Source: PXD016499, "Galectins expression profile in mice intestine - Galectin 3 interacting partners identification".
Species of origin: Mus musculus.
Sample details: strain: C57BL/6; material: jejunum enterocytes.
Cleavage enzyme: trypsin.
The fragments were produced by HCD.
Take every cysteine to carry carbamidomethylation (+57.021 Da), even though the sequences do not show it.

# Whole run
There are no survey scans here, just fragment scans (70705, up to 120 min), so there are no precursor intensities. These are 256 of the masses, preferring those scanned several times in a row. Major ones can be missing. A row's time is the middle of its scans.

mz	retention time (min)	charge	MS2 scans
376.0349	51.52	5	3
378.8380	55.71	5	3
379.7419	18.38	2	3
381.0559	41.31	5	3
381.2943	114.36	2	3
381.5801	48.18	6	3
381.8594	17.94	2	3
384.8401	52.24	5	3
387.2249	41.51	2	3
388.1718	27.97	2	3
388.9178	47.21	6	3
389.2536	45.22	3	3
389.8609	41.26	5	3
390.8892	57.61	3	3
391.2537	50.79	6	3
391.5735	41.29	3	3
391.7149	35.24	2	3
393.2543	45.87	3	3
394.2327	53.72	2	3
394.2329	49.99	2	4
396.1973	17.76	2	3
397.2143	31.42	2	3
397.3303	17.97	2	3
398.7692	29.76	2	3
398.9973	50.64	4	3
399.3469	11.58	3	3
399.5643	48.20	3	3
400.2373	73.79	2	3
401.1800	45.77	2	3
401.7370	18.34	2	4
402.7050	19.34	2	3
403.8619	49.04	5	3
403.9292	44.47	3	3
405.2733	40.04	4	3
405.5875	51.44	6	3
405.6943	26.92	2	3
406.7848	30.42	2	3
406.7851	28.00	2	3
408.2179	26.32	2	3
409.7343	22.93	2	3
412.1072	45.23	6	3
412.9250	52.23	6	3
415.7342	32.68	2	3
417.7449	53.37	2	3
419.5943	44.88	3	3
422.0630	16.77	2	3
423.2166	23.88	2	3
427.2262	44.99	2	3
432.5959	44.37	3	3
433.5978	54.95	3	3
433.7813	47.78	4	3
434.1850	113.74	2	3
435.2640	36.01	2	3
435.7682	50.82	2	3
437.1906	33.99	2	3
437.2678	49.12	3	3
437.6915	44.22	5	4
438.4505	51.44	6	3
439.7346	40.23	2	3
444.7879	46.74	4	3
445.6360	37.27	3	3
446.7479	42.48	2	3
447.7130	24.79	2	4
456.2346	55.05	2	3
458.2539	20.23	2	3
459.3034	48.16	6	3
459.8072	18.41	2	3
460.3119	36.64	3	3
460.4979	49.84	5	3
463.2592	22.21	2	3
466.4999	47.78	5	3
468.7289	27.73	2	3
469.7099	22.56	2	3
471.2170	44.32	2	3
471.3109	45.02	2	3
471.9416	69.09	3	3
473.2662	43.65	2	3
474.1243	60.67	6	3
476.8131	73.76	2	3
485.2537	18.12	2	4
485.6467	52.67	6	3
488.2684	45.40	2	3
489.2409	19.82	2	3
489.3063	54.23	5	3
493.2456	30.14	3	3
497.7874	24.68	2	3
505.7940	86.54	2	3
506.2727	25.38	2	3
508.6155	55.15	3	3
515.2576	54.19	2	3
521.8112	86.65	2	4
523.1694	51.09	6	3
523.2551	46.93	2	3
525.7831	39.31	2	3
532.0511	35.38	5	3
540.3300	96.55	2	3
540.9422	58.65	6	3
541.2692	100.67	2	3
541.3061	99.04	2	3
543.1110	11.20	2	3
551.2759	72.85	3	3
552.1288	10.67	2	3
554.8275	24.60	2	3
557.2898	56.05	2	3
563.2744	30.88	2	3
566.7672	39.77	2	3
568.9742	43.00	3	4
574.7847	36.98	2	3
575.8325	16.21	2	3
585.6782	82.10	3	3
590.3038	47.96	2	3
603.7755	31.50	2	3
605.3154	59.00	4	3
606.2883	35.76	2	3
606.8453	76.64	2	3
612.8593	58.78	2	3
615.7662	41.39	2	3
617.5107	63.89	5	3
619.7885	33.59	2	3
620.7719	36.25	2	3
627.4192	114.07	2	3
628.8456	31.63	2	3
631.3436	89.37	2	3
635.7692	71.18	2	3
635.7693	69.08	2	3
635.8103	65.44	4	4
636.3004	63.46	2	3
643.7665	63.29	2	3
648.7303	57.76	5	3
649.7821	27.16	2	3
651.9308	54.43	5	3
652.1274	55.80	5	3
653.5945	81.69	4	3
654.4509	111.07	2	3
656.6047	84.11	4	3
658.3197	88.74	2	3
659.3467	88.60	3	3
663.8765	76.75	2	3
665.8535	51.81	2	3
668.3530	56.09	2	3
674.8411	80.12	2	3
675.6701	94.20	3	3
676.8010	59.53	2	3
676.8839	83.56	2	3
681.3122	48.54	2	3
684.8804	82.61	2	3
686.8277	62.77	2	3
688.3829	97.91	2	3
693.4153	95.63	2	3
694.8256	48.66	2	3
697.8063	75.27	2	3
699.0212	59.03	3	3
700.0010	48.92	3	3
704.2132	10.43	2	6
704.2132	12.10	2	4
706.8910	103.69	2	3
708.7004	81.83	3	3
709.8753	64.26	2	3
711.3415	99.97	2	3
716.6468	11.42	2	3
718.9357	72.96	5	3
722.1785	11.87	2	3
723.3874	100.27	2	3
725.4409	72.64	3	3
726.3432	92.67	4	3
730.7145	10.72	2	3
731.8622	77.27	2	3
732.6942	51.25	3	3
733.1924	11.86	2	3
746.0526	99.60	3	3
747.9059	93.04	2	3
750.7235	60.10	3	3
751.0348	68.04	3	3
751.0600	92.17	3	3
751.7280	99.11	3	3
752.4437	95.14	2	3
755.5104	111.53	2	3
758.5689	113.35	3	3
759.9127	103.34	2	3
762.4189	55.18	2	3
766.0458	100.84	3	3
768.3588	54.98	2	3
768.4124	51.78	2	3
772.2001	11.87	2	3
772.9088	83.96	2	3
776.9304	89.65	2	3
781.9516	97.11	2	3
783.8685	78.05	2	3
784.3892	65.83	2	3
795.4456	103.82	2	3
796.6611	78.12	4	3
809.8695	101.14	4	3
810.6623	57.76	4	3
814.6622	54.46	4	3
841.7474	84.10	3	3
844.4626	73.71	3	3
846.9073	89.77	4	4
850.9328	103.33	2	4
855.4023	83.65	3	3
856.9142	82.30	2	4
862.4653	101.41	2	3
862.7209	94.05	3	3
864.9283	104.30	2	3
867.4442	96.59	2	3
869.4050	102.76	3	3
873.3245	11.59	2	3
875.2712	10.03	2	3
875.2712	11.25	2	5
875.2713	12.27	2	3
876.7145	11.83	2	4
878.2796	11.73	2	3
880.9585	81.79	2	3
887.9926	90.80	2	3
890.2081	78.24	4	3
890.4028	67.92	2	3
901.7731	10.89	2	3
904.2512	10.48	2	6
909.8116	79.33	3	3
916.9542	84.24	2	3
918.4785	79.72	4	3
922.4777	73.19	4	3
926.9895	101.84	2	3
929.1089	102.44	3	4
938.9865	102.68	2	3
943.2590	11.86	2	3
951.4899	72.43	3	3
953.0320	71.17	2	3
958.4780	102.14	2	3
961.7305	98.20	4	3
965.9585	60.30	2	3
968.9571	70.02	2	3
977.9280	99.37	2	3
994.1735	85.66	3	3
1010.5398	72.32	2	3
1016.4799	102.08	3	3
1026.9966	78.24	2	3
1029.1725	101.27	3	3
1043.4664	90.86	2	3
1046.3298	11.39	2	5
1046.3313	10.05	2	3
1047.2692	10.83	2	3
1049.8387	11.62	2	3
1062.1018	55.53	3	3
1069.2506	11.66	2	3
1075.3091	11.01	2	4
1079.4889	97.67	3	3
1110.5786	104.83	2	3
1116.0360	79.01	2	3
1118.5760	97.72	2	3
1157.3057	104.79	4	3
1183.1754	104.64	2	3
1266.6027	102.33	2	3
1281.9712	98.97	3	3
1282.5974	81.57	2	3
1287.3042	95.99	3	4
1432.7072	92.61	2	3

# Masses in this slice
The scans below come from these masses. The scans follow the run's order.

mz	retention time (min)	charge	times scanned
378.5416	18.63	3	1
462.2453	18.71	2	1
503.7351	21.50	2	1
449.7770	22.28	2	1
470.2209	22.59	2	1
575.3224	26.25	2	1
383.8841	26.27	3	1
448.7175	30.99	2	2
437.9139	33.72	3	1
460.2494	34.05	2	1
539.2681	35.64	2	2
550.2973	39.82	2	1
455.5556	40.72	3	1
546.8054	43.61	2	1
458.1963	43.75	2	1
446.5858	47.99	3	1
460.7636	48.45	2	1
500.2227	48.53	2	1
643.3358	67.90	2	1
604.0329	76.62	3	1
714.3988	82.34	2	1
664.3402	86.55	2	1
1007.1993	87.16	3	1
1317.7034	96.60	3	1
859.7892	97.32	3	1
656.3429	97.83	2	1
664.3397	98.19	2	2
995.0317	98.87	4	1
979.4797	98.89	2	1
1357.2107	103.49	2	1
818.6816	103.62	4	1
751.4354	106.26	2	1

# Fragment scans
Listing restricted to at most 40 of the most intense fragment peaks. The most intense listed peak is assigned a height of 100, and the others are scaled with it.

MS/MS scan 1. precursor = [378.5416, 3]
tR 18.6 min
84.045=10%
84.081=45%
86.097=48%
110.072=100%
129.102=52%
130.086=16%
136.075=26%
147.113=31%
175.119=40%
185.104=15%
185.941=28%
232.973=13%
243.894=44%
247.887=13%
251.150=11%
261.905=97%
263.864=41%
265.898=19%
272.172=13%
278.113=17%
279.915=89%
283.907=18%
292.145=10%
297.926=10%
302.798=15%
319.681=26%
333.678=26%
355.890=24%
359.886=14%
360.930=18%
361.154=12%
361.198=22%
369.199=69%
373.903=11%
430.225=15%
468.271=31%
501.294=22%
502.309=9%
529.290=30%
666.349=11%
Fragment matches: 86.097 immonium L/I; 110.072 immonium H; 175.119 y_1; 185.104 y_3²⁺; 333.678 b_5²⁺; 369.199 y_3; 430.225 b_3; 468.271 y_4; 501.294 a_4; 529.290 b_4; 666.349 b_5
Peptide: RICVHVHGR
Assignment confidence: firm
Runners-up: n/a

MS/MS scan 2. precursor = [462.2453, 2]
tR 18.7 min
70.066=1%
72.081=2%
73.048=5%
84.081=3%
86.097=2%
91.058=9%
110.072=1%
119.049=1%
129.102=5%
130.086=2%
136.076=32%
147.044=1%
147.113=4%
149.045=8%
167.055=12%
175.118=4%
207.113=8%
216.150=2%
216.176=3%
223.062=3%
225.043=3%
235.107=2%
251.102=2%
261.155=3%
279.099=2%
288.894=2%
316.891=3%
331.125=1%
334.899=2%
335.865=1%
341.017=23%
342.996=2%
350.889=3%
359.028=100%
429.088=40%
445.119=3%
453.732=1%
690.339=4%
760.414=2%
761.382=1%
Fragment matches: 84.081 immonium K-NH3; 86.097 immonium L/I; 129.102 y_1-H2O; 130.086 y_1-NH3; 136.076 immonium Y; 147.113 y_1; 251.102 a_2; 279.099 b_2; 453.732 prec-NH3²⁺; 760.414 y_6
Peptide: YDQELKK
Assignment confidence: good
Runners-up: n/a

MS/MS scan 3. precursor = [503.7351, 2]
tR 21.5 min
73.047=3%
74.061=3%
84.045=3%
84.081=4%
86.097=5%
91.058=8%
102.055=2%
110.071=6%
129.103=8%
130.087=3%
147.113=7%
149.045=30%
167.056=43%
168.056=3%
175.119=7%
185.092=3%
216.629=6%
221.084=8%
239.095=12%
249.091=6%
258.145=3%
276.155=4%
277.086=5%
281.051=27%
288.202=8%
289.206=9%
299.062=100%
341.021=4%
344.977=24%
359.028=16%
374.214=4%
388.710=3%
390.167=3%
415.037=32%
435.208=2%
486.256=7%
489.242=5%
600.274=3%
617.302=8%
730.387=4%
Fragment matches: 84.045 immonium E-H2O; 86.097 immonium L/I; 102.055 immonium E; 175.119 y_1; 249.091 a_2; 277.086 b_2; 374.214 y_3; 390.167 b_3; 489.242 y_4; 600.274 y_5-NH3; 617.302 y_5; 730.387 y_6
Peptide: M[Oxidation]ELQDQAR
Assignment confidence: good
Runners-up: n/a

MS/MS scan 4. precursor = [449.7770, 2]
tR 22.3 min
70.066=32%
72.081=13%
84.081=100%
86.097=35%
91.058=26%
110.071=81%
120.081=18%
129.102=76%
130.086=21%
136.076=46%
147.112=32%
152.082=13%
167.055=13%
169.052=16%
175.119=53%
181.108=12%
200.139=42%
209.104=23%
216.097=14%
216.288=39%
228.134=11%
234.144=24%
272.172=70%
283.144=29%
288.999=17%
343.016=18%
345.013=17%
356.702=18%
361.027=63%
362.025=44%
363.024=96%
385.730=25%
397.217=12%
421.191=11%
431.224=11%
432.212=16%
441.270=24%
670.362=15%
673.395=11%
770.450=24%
Fragment matches: 70.066 immonium P; 84.081 immonium K-NH3; 86.097 immonium L/I; 175.119 y_1; 385.730 y_7²⁺; 441.270 prec-NH3²⁺; 673.395 y_6; 770.450 y_7
Peptide: KPNSALLR
Assignment confidence: good
Runners-up: n/a

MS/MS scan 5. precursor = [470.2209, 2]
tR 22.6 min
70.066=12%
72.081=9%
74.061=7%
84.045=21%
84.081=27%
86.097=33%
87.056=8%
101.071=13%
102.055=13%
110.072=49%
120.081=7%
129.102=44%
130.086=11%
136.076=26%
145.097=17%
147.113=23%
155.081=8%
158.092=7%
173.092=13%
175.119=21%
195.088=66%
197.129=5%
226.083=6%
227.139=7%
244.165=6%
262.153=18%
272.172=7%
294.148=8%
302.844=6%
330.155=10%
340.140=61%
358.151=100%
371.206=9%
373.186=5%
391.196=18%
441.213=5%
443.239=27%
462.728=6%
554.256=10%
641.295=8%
Fragment matches: -
Peptide: unidentified

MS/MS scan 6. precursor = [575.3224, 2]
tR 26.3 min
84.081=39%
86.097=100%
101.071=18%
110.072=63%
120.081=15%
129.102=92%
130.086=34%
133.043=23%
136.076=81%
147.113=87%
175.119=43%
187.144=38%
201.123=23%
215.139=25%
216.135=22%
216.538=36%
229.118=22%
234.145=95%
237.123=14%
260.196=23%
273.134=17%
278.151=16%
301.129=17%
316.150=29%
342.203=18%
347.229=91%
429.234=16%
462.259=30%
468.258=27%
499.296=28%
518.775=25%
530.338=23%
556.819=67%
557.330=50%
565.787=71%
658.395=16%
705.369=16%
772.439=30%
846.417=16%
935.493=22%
Fragment matches: 84.081 immonium K-NH3; 86.097 immonium L/I; 101.071 immonium Q; 129.102 y_1-H2O; 130.086 y_1-NH3; 136.076 immonium Y; 147.113 y_1; 187.144 a_2; 215.139 b_2; 468.258 y_7²⁺; 518.775 y_8²⁺; 530.338 y_4; 658.395 y_5; 772.439 y_6; 935.493 y_7
Peptide: LTYNQLNRK
Assignment confidence: firm
Runners-up: n/a

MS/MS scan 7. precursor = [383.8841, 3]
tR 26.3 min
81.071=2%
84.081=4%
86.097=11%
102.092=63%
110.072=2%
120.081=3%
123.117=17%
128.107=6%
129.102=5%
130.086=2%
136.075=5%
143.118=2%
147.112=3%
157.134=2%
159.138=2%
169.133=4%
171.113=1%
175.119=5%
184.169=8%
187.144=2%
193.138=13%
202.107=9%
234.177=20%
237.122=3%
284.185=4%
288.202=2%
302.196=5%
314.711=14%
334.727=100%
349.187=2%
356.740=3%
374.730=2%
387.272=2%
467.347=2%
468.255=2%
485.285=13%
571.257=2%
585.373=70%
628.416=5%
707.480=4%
Fragment matches: 84.081 immonium K-NH3; 86.097 immonium L/I; 129.102 y_1-H2O; 130.086 y_1-NH3; 136.075 immonium Y; 147.112 y_1; 187.144 a_2; 468.255 y_7²⁺
Peptide: LTYNQLNRK
Assignment confidence: good
Runners-up: n/a

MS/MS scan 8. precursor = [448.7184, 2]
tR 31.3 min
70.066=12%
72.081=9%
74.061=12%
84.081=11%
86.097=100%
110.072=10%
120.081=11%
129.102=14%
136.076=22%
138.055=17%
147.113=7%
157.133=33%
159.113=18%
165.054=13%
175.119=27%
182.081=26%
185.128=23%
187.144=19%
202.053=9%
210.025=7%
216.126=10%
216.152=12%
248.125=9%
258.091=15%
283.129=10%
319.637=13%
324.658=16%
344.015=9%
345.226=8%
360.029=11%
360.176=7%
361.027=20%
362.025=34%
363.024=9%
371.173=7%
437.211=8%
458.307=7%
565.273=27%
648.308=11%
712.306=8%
Fragment matches: 86.097 immonium L/I; 120.081 immonium F; 157.133 a_2; 175.119 y_1; 185.128 b_2; 371.173 b_4-H2O; 437.211 y_3; 565.273 y_5; 648.308 y_6-CH4SO; 712.306 y_6
Peptide: IAM[Oxidation]GAFDR
Assignment confidence: firm
Runners-up: n/a

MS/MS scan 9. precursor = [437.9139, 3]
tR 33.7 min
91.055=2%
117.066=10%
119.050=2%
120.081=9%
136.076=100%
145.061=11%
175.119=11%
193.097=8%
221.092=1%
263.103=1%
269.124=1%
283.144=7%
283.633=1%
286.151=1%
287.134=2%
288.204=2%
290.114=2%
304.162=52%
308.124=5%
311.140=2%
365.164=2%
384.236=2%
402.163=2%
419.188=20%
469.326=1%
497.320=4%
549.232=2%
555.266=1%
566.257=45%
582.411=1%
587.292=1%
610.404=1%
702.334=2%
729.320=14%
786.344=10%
Fragment matches: 120.081 immonium F; 175.119 y_1; 286.151 y_2-H2O; 287.134 y_2-NH3; 304.162 y_2; 384.236 b_4; 469.326 a_5; 497.320 b_5; 555.266 y_4; 582.411 a_6; 610.404 b_6; 702.334 y_5
Peptide: RGVALIFNHER
Assignment confidence: firm
Runners-up: n/a
Likely co-fragmented peptide: SGYFDER (2+, m/z 437.19): 145.061 b_2; 308.124 b_3; 419.188 y_3; 566.257 y_4; 729.320 y_5; 786.344 y_6

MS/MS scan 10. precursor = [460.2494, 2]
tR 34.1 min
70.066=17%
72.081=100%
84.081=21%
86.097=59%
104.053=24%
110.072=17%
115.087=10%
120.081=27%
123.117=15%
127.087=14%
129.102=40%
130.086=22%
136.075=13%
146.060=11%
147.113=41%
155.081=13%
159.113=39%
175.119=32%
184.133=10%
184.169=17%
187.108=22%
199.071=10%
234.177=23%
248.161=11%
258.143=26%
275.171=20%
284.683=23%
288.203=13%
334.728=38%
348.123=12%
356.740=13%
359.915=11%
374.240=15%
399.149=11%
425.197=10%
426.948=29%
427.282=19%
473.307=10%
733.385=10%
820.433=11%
Fragment matches: 72.081 immonium V; 84.081 immonium K-NH3; 104.053 immonium M; 129.102 y_1-H2O; 130.086 y_1-NH3; 147.113 y_1; 159.113 a_2; 187.108 b_2; 258.143 y_2-NH3; 275.171 y_2; 348.123 int(SME); 374.240 y_3; 473.307 y_4; 733.385 y_6; 820.433 y_7
Peptide: VSMEVVQK
Assignment confidence: firm
Runners-up: n/a

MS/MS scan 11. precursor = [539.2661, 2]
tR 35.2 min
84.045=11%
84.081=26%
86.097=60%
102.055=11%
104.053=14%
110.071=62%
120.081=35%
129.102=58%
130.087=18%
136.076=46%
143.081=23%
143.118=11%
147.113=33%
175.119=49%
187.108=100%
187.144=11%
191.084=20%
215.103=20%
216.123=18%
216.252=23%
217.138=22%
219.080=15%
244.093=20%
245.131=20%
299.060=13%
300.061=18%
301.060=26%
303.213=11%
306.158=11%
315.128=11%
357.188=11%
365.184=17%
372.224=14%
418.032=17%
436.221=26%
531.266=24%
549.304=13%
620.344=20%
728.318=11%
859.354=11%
Fragment matches: 84.045 immonium E-H2O; 84.081 immonium K-NH3; 86.097 immonium L/I; 102.055 immonium E; 104.053 immonium M; 129.102 y_1-H2O; 130.087 y_1-NH3; 147.113 y_1; 187.108 a_2; 215.103 b_2; 315.128 int(NEA); 365.184 y_3; 372.224 y_4-CH4SO; 436.221 y_4; 549.304 y_5; 620.344 y_6
Peptide: DVNEAIAAM[Oxidation]K
Assignment confidence: firm
Runners-up: n/a

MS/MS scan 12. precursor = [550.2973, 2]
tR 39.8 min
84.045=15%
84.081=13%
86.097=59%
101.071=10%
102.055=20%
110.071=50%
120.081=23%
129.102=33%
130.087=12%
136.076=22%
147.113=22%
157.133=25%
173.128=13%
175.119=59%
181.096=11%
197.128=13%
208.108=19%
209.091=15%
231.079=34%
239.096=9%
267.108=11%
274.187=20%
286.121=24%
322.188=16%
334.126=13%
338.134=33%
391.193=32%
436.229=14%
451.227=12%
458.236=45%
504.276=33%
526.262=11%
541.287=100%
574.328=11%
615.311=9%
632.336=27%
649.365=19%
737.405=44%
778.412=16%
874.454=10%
Fragment matches: 84.045 immonium E-H2O; 86.097 immonium L/I; 102.055 immonium E; 110.071 immonium H; 120.081 immonium F; 157.133 a_2; 175.119 y_1; 267.108 int(HE); 274.187 y_2; 322.188 b_3; 451.227 b_4; 458.236 y_7²⁺; 541.287 prec-H2O²⁺; 632.336 y_5-NH3; 649.365 y_5; 778.412 y_6
Peptide: AIHEVFEVR
Assignment confidence: firm
Runners-up: n/a

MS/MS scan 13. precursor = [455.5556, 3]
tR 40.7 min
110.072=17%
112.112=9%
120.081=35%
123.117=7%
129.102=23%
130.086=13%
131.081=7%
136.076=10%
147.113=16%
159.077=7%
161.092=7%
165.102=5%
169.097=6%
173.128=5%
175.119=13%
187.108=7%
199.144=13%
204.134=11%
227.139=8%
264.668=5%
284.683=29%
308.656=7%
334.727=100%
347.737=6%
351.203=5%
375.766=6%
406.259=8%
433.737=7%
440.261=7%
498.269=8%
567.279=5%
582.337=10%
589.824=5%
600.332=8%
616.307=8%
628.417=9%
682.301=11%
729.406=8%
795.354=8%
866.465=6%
Fragment matches: 120.081 immonium F; 129.102 y_1-H2O; 130.086 y_1-NH3; 147.113 y_1; 187.108 a_2; 204.134 y_2; 567.279 y_10-NH3²⁺; 600.332 y_6
Peptide: VDFCKDPDAIGK
Assignment confidence: good
Runners-up: n/a

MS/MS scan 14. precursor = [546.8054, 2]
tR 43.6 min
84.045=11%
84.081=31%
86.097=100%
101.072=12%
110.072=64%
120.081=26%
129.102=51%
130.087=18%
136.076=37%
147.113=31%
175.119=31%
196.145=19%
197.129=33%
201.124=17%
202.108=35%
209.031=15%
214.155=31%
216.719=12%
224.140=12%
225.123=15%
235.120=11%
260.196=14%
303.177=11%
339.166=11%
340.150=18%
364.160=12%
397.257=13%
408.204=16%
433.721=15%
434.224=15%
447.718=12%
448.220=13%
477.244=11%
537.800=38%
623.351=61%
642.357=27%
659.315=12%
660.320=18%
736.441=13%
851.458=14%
Fragment matches: 84.045 immonium E-H2O; 84.081 immonium K-NH3; 86.097 immonium L/I; 101.072 a_1; 110.072 immonium H; 129.102 y_1-H2O; 130.087 y_1-NH3; 147.113 y_1; 214.155 a_2; 224.140 b_2-H2O; 225.123 b_2-NH3; 260.196 y_2; 303.177 y_5-H2O²⁺; 339.166 b_3-H2O; 340.150 b_3-NH3; 364.160 int(PEH); 397.257 y_3; 408.204 b_7-H2O²⁺; 477.244 int(LPEH); 537.800 prec-H2O²⁺; 623.351 y_5; 736.441 y_6; 851.458 y_7
Peptide: QLDLPEHLK
Assignment confidence: firm
Runners-up: n/a

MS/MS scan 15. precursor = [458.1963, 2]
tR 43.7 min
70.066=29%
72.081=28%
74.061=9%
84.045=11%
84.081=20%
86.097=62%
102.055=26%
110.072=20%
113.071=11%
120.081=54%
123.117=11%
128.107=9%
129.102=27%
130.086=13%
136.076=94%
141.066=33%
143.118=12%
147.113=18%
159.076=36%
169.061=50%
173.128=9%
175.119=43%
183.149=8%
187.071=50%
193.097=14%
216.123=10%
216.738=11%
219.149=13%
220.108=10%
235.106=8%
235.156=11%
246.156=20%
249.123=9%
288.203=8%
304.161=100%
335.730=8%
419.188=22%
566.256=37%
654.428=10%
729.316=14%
Fragment matches: 84.045 immonium E-H2O; 102.055 a_1; 120.081 immonium F; 136.076 immonium Y; 159.076 a_2; 169.061 b_2-H2O; 175.119 y_1; 187.071 b_2; 304.161 y_2; 419.188 y_3; 566.256 y_4; 729.316 y_5
Peptide: [Acetyl]-SGYFDER
Assignment confidence: good
Runners-up: n/a

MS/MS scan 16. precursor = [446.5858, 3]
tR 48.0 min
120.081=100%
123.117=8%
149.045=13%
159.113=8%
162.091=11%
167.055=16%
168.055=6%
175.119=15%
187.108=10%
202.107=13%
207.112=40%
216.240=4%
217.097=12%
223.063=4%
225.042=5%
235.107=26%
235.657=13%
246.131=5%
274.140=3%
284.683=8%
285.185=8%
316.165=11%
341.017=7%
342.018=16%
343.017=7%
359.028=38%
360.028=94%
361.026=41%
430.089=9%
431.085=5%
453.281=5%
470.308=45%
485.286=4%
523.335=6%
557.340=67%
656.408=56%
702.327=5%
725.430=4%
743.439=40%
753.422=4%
Fragment matches: -
Peptide: unidentified

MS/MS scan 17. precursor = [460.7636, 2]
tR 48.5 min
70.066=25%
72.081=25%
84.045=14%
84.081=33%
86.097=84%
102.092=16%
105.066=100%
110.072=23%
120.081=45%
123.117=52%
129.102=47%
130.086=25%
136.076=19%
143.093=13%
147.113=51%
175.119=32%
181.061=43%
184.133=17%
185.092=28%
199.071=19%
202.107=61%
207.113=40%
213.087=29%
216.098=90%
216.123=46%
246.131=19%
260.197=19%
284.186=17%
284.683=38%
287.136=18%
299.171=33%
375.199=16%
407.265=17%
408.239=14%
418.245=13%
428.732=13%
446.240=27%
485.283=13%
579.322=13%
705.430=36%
Fragment matches: 84.045 immonium Q-NH3; 84.081 immonium K-NH3; 86.097 immonium L/I; 120.081 immonium F; 129.102 y_1-H2O; 130.086 y_1-NH3; 147.113 y_1; 199.071 b_2-NH3; 216.098 b_2; 260.197 y_2; 287.136 b_3; 299.171 int(ALN); 407.265 y_3; 446.240 int(ALNF); 705.430 y_6
Peptide: SQALNFIK
Assignment confidence: firm
Runners-up: n/a

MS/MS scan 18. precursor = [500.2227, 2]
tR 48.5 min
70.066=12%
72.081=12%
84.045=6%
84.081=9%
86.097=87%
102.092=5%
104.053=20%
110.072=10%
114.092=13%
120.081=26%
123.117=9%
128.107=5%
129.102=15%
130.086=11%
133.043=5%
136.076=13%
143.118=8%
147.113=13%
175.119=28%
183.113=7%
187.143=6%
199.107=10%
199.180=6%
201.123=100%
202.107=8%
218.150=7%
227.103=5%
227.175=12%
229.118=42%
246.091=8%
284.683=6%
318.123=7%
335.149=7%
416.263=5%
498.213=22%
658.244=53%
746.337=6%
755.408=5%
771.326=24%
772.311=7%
Fragment matches: 86.097 immonium L/I; 133.043 immonium C(cam); 136.076 immonium Y; 175.119 y_1; 199.180 int(LI-CO); 201.123 a_2; 227.175 int(LI); 229.118 b_2; 318.123 y_2-NH3; 335.149 y_2; 498.213 y_3; 658.244 y_4; 771.326 y_5
Peptide: DLICYCR
Assignment confidence: firm
Runners-up: n/a

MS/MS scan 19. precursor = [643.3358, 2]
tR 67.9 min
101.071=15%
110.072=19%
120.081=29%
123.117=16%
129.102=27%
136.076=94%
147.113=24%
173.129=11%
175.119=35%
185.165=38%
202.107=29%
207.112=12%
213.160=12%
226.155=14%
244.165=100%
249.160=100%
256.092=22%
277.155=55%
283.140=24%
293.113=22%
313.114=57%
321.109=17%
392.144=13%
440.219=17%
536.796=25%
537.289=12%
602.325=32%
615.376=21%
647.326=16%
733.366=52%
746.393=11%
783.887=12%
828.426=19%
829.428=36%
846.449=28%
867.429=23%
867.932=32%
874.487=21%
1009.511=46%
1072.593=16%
Fragment matches: 101.071 immonium Q; 136.076 immonium Y; 175.119 y_1; 249.160 a_2; 277.155 b_2; 440.219 b_3; 602.325 y_5; 733.366 y_6; 829.428 y_7-NH3; 846.449 y_7; 1009.511 y_8
Peptide: YIYIMGIQER
Assignment confidence: firm
Runners-up: n/a

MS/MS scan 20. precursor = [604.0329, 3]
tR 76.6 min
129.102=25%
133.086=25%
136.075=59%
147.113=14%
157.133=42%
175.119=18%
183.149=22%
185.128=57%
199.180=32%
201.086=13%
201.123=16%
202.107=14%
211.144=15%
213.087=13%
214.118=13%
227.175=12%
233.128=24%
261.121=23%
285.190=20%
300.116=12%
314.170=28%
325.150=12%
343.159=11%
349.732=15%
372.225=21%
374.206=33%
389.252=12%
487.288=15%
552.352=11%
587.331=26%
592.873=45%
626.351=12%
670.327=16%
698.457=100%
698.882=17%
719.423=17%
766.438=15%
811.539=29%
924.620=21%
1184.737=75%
Fragment matches: 129.102 y_1-H2O; 136.075 immonium Y; 147.113 y_1; 157.133 a_2; 183.149 int(LP-CO); 185.128 b_2; 199.180 int(LL-CO); 201.086 int(AE); 211.144 int(LP); 214.118 int(VN); 227.175 int(LL); 233.128 int(PY-CO); 261.121 int(PY); 314.170 b_3; 343.159 int(EVGG); 349.732 y_6²⁺; 372.225 y_3-NH3; 374.206 int(PYL); 389.252 y_3; 487.288 int(PYLL); 552.352 int(PLVNK); 592.873 y_10²⁺; 626.351 b_7; 698.457 y_6; 811.539 y_7; 924.620 y_8; 1184.737 y_10
Peptide: IAEVGGVPYLLPLVNKK
Assignment confidence: firm
Runners-up: n/a

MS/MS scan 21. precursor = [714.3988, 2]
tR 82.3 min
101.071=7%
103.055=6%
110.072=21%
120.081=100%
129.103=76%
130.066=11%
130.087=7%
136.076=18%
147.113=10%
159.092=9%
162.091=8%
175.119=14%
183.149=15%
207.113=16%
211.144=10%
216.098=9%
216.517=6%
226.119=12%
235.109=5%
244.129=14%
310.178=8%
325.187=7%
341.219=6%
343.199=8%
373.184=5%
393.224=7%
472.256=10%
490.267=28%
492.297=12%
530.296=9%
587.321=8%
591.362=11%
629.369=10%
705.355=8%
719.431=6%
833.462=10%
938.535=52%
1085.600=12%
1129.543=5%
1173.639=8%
Fragment matches: 120.081 immonium F; 129.103 y_1-H2O; 130.087 y_1-NH3; 136.076 immonium Y; 147.113 y_1; 183.149 int(PL-CO); 211.144 int(PL); 244.129 int(DK); 310.178 y_2; 325.187 b_3-H2O; 343.199 b_3; 472.256 b_4-H2O; 490.267 b_4; 530.296 int(PLFTA); 587.321 b_5; 629.369 int(PLFTAV); 938.535 y_8; 1085.600 y_9
Peptide: VDKFPLFTAVYK
Assignment confidence: good
Runners-up: n/a

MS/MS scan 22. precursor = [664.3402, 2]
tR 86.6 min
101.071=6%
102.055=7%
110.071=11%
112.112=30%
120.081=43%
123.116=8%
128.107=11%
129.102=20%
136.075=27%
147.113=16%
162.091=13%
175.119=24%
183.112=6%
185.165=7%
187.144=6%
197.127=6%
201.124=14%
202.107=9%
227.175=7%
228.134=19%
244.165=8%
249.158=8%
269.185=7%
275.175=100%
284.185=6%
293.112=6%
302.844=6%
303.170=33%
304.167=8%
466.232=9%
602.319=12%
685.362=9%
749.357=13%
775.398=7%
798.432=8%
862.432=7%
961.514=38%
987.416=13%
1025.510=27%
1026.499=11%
Fragment matches: 101.071 immonium Q; 102.055 immonium E; 136.075 immonium Y; 162.091 a_1; 175.119 y_1; 275.175 a_2; 303.170 b_2; 304.167 y_2; 466.232 b_3; 602.319 y_5; 685.362 y_6-CH4SO; 749.357 y_6; 862.432 y_7; 1025.510 y_8
Peptide: [Delta:H(2)C(2)]-YIYIM[Oxidation]GIQER
Assignment confidence: good
Runners-up: n/a

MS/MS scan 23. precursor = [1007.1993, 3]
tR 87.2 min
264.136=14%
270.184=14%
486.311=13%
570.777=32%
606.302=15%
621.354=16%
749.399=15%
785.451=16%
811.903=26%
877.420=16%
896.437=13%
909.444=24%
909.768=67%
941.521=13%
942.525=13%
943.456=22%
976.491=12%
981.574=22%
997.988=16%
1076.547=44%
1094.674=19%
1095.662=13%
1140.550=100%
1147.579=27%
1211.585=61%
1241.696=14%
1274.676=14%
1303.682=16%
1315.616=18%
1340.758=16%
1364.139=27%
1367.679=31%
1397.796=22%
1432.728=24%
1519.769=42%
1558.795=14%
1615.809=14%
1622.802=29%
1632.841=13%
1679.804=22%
Fragment matches: 486.311 b_4; 570.777 y_9²⁺; 606.302 y_10²⁺; 621.354 b_11²⁺; 749.399 y_6; 785.451 b_7; 811.903 y_15²⁺; 896.437 y_7; 981.574 b_9; 1076.547 y_9-CH4SO; 1094.674 b_10; 1140.550 y_9; 1211.585 y_10; 1241.696 b_11; 1303.682 y_12-CH4SO; 1340.758 b_12; 1367.679 y_12; 1397.796 b_13; 1558.795 y_15-CH4SO; 1622.802 y_15; 1679.804 y_16
Peptide: LPFKPTTPVIM[Oxidation]VGPGTGVAPFM[Oxidation]GFIQER
Assignment confidence: good
Runners-up: n/a

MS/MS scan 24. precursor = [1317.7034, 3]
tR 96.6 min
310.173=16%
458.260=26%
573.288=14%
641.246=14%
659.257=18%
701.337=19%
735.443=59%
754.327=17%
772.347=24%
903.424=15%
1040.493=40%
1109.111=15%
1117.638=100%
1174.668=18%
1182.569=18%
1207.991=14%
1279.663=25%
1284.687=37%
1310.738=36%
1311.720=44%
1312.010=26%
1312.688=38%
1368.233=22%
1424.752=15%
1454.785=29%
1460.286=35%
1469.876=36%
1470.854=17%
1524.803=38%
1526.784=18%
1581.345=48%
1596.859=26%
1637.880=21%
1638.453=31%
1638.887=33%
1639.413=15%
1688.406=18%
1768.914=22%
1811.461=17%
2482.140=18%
Fragment matches: 310.173 y_2; 659.257 b_8-H2O; 735.443 y_12²⁺; 772.347 b_9-H2O; 903.424 b_10; 1109.111 y_19-NH3²⁺; 1117.638 y_19²⁺; 1310.738 y_22²⁺; 1311.720 prec-H2O³⁺; 1312.010 prec-NH3³⁺; 1368.233 y_23²⁺; 1424.752 y_24²⁺; 1460.286 y_25²⁺; 1469.876 y_12; 1524.803 y_26²⁺; 1581.345 y_27²⁺; 1637.880 y_28²⁺; 1688.406 y_29²⁺; 2482.140 b_24
Peptide: DGSASGTTLLEALDCILPPTRPTDKPLRLPLQDVYK
Assignment confidence: good
Runners-up: n/a

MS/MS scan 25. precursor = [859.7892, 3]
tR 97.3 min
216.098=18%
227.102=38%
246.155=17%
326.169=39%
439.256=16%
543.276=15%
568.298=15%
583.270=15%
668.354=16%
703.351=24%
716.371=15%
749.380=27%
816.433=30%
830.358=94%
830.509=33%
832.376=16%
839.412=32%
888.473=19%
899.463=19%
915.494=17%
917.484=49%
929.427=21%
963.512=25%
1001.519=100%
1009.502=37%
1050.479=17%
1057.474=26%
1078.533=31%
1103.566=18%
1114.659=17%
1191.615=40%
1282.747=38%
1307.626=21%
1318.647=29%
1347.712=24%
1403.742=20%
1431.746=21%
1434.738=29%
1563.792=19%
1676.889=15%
Fragment matches: 830.509 y_7; 1114.659 y_10; 1282.747 y_12
Peptide: DAQGTATYTVLSSPAGNLSLTLLQR
Assignment confidence: tentative
Runners-up: n/a
Likely co-fragmented peptide: SYRPAQLTWSQLPEVLESGVLDTLSTEERK (4+, m/z 858.95): 703.351 b_6; 749.380 y_6; 816.433 b_7; 917.484 b_8; 963.512 y_8; 1078.533 y_9; 1103.566 b_9; 1191.615 y_10; 1318.647 b_11; 1347.712 y_12; 1431.746 b_12; 1434.738 y_13; 1563.792 y_14

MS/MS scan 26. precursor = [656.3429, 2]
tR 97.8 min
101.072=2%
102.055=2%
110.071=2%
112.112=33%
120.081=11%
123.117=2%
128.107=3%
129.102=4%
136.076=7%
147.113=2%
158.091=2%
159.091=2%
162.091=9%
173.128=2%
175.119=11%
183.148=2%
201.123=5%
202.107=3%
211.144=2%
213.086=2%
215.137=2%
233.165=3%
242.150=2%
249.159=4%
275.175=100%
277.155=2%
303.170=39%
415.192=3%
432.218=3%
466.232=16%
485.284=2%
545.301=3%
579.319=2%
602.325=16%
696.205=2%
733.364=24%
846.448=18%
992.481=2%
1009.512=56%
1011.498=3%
Relative to scan 22, this peptide measures about 15.99 Da lighter. The peaks in common include that scan's b_2, b_3, y_1 and y_5. Shifted by that mass: scan 22's y_6 to 733.364, y_7 to 846.448, y_8 to 1009.512.
Fragment matches: 101.072 immonium Q; 102.055 immonium E; 136.076 immonium Y; 158.091 y_1-NH3; 162.091 a_1; 175.119 y_1; 242.150 int(IQ); 249.159 int(IY-CO); 275.175 a_2; 277.155 int(IY); 303.170 b_2; 415.192 y_3-NH3; 432.218 y_3; 466.232 b_3; 545.301 y_4; 579.319 b_4; 602.325 y_5; 733.364 y_6; 846.448 y_7; 992.481 y_8-NH3; 1009.512 y_8
Peptide: [Delta:H(2)C(2)]-YIYIMGIQER
Assignment confidence: good
Runners-up: n/a

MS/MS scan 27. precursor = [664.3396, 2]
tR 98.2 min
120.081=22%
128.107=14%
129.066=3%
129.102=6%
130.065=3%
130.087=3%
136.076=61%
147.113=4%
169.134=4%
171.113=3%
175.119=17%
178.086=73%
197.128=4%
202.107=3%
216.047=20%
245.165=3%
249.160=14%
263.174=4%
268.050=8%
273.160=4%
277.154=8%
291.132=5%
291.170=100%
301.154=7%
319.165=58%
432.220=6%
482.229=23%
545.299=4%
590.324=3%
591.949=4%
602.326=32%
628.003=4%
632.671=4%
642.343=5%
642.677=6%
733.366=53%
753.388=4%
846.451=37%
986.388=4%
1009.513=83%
Relative to scan 19, the neutral mass is about 42.01 Da heavier. Shared peaks include that scan's y_1, y_5, y_6, y_7 and y_8. Moved by the same mass: that scan's b_2 to 319.165, b_3 to 482.229.
Fragment matches: 136.076 immonium Y; 171.113 int(GI); 175.119 y_1; 178.086 a_1; 249.160 int(IY-CO); 277.154 int(IY); 291.170 a_2; 301.154 b_2-H2O; 319.165 b_2; 432.220 y_3; 482.229 b_3; 545.299 y_4; 602.326 y_5; 733.366 y_6; 846.451 y_7; 1009.513 y_8
Peptide: [Acetyl]-YIYIMGIQER
Assignment confidence: fair
Runners-up: n/a

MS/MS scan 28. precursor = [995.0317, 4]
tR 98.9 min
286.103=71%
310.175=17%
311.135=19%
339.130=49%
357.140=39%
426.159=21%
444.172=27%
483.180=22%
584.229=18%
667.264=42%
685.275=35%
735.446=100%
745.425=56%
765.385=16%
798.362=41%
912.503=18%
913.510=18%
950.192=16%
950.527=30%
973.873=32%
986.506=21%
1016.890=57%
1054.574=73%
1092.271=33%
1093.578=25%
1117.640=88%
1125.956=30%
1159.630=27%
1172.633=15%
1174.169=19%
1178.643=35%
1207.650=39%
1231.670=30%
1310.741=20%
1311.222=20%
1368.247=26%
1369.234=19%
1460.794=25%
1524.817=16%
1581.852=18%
Fragment matches: 286.103 b_3; 310.175 y_2; 339.130 b_4-H2O; 357.140 b_4; 426.159 b_5-H2O; 444.172 b_5; 483.180 b_6-H2O; 584.229 b_7-H2O; 685.275 b_8-H2O; 735.446 y_12²⁺; 745.425 y_19³⁺; 798.362 b_9-H2O; 912.503 y_23³⁺; 950.192 y_24³⁺; 950.527 y_24³⁺ isotope; 973.873 y_25³⁺; 1016.890 y_26³⁺; 1054.574 y_27³⁺; 1092.271 y_28³⁺; 1117.640 y_19²⁺; 1125.956 y_29³⁺; 1159.630 y_30³⁺; 1174.169 y_20²⁺; 1178.643 y_31³⁺; 1207.650 y_32³⁺; 1310.741 y_22²⁺; 1368.247 y_23²⁺; 1524.817 y_26²⁺
Peptide: [Delta:H(2)C(2)]-DGSASGTTLLEALDCILPPTRPTDKPLRLPLQDVYK
Assignment confidence: tentative
Runners-up: n/a

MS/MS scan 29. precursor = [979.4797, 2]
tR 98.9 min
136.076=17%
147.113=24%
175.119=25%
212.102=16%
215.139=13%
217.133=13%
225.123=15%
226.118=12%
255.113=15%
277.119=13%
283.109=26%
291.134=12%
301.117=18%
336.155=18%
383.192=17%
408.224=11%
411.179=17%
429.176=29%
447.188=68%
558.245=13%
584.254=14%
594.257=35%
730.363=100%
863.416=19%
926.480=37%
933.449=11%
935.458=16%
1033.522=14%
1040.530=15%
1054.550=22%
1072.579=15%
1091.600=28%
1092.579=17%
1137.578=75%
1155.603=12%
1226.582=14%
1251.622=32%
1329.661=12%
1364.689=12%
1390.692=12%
Fragment matches: 147.113 y_1; 212.102 int(NP); 291.134 a_2; 301.117 b_2-H2O; 408.224 int(PNPV); 429.176 b_3-H2O; 447.188 b_3; 584.254 int(PEDLE); 594.257 b_4; 730.363 y_6; 926.480 y_8; 1040.530 y_9; 1137.578 y_10; 1251.622 y_11
Peptide: [Acetyl]-EFQFLNPNPVPEDLEK
Assignment confidence: fair
Runners-up: n/a

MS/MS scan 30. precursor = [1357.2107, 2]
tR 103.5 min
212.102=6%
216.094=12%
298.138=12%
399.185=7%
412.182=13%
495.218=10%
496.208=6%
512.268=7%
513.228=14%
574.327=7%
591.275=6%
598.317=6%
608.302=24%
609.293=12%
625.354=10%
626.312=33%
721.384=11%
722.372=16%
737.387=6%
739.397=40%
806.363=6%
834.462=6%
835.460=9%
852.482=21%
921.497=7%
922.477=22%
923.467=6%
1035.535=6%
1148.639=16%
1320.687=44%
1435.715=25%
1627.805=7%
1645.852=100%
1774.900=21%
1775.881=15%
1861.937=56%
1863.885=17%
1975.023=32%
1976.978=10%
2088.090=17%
Fragment matches: 212.102 b_2; 298.138 int(PAE); 399.185 int(PAET); 412.182 b_4; 495.218 b_5-H2O; 496.208 b_5-NH3; 512.268 int(PAETL); 513.228 b_5; 574.327 y_5; 598.317 a_6; 608.302 b_6-H2O; 625.354 int(PAETLL); 626.312 b_6; 721.384 b_7-H2O; 722.372 b_7-NH3; 737.387 y_6; 739.397 b_7; 834.462 b_8-H2O; 835.460 b_8-NH3; 852.482 b_8; 921.497 b_9-H2O; 922.477 y_8; 1035.535 y_19-H2O²⁺; 1148.639 y_10; 1320.687 y_12; 1435.715 y_13; 1645.852 y_15; 1774.900 y_16; 1861.937 y_17; 1975.023 y_18; 2088.090 y_19
Peptide: NPAETLLLSEPLN[Deamidated]GDLLGQYSQLAR
Assignment confidence: firm
Runners-up: n/a

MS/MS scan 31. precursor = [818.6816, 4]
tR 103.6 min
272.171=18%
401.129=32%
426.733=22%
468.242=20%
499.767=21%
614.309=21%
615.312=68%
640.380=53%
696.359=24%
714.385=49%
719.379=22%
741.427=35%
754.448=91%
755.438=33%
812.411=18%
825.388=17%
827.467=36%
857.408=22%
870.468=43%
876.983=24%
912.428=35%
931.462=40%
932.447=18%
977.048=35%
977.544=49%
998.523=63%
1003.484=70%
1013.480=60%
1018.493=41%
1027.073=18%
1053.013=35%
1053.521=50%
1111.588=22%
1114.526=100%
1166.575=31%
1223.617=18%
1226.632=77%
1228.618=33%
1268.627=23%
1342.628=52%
Fragment matches: 272.171 y_2; 468.242 b_4; 615.312 b_5; 696.359 b_6-H2O; 714.385 b_6; 719.379 y_6; 827.467 b_7; 931.462 y_8; 1003.484 y_17²⁺; 1018.493 y_9; 1053.013 y_18²⁺; 1053.521 y_18²⁺ isotope; 1166.575 y_20²⁺; 1268.627 y_11
Peptide: [Delta:H(2)C(2)]-LAEQFVLLNLVYETTDKHLSPDGQYVPR
Assignment confidence: speculative
Runners-up: n/a

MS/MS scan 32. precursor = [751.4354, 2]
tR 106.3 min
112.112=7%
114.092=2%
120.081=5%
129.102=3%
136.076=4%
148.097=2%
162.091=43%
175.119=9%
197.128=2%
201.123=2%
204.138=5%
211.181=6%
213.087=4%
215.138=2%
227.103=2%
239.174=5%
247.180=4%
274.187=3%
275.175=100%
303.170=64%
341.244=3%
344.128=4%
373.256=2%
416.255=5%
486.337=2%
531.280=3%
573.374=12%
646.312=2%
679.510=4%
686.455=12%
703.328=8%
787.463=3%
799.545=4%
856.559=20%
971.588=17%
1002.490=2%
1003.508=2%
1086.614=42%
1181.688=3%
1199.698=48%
Fragment matches: 112.112 a_1; 136.076 immonium Y; 175.119 y_1; 201.123 int(IS); 274.187 y_2; 275.175 a_2; 303.170 b_2; 373.256 y_3; 416.255 b_3; 486.337 y_4; 531.280 b_4; 573.374 y_5; 646.312 b_5; 686.455 y_6; 703.328 b_6; 799.545 y_7; 856.559 y_8; 971.588 y_9; 1086.614 y_10; 1181.688 y_11-H2O; 1199.698 y_11
Peptide: [Delta:H(2)C(2)]-IYIDDGLISLVVR
Assignment confidence: fair
Runners-up: n/a

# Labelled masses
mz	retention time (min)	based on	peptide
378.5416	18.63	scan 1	RICVHVHGR
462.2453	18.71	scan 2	YDQELKK
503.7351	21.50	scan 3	M[Oxidation]ELQDQAR
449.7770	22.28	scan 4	KPNSALLR
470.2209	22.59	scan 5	unassigned
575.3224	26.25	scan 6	LTYNQLNRK
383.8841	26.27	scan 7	LTYNQLNRK
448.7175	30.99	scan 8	IAM[Oxidation]GAFDR
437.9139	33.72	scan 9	RGVALIFNHER
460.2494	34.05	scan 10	VSMEVVQK
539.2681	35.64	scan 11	DVNEAIAAM[Oxidation]K
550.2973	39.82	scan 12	AIHEVFEVR
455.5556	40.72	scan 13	VDFCKDPDAIGK
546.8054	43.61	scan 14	QLDLPEHLK
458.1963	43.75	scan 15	[Acetyl]-SGYFDER
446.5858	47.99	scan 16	unassigned
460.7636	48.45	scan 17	SQALNFIK
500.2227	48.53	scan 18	DLICYCR
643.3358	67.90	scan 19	YIYIMGIQER
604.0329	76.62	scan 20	IAEVGGVPYLLPLVNKK
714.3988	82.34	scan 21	VDKFPLFTAVYK
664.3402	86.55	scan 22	[Delta:H(2)C(2)]-YIYIM[Oxidation]GIQER
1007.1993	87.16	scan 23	LPFKPTTPVIM[Oxidation]VGPGTGVAPFM[Oxidation]GFIQER
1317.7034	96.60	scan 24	DGSASGTTLLEALDCILPPTRPTDKPLRLPLQDVYK
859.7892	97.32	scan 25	DAQGTATYTVLSSPAGNLSLTLLQR (uncertain)
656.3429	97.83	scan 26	[Delta:H(2)C(2)]-YIYIMGIQER
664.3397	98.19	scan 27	[Acetyl]-YIYIMGIQER (uncertain)
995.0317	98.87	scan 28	[Delta:H(2)C(2)]-DGSASGTTLLEALDCILPPTRPTDKPLRLPLQDVYK (only a guess)
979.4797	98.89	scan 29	[Acetyl]-EFQFLNPNPVPEDLEK (uncertain)
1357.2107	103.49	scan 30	NPAETLLLSEPLN[Deamidated]GDLLGQYSQLAR
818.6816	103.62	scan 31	[Delta:H(2)C(2)]-LAEQFVLLNLVYETTDKHLSPDGQYVPR (only a guess)
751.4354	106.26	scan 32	[Delta:H(2)C(2)]-IYIDDGLISLVVR (uncertain)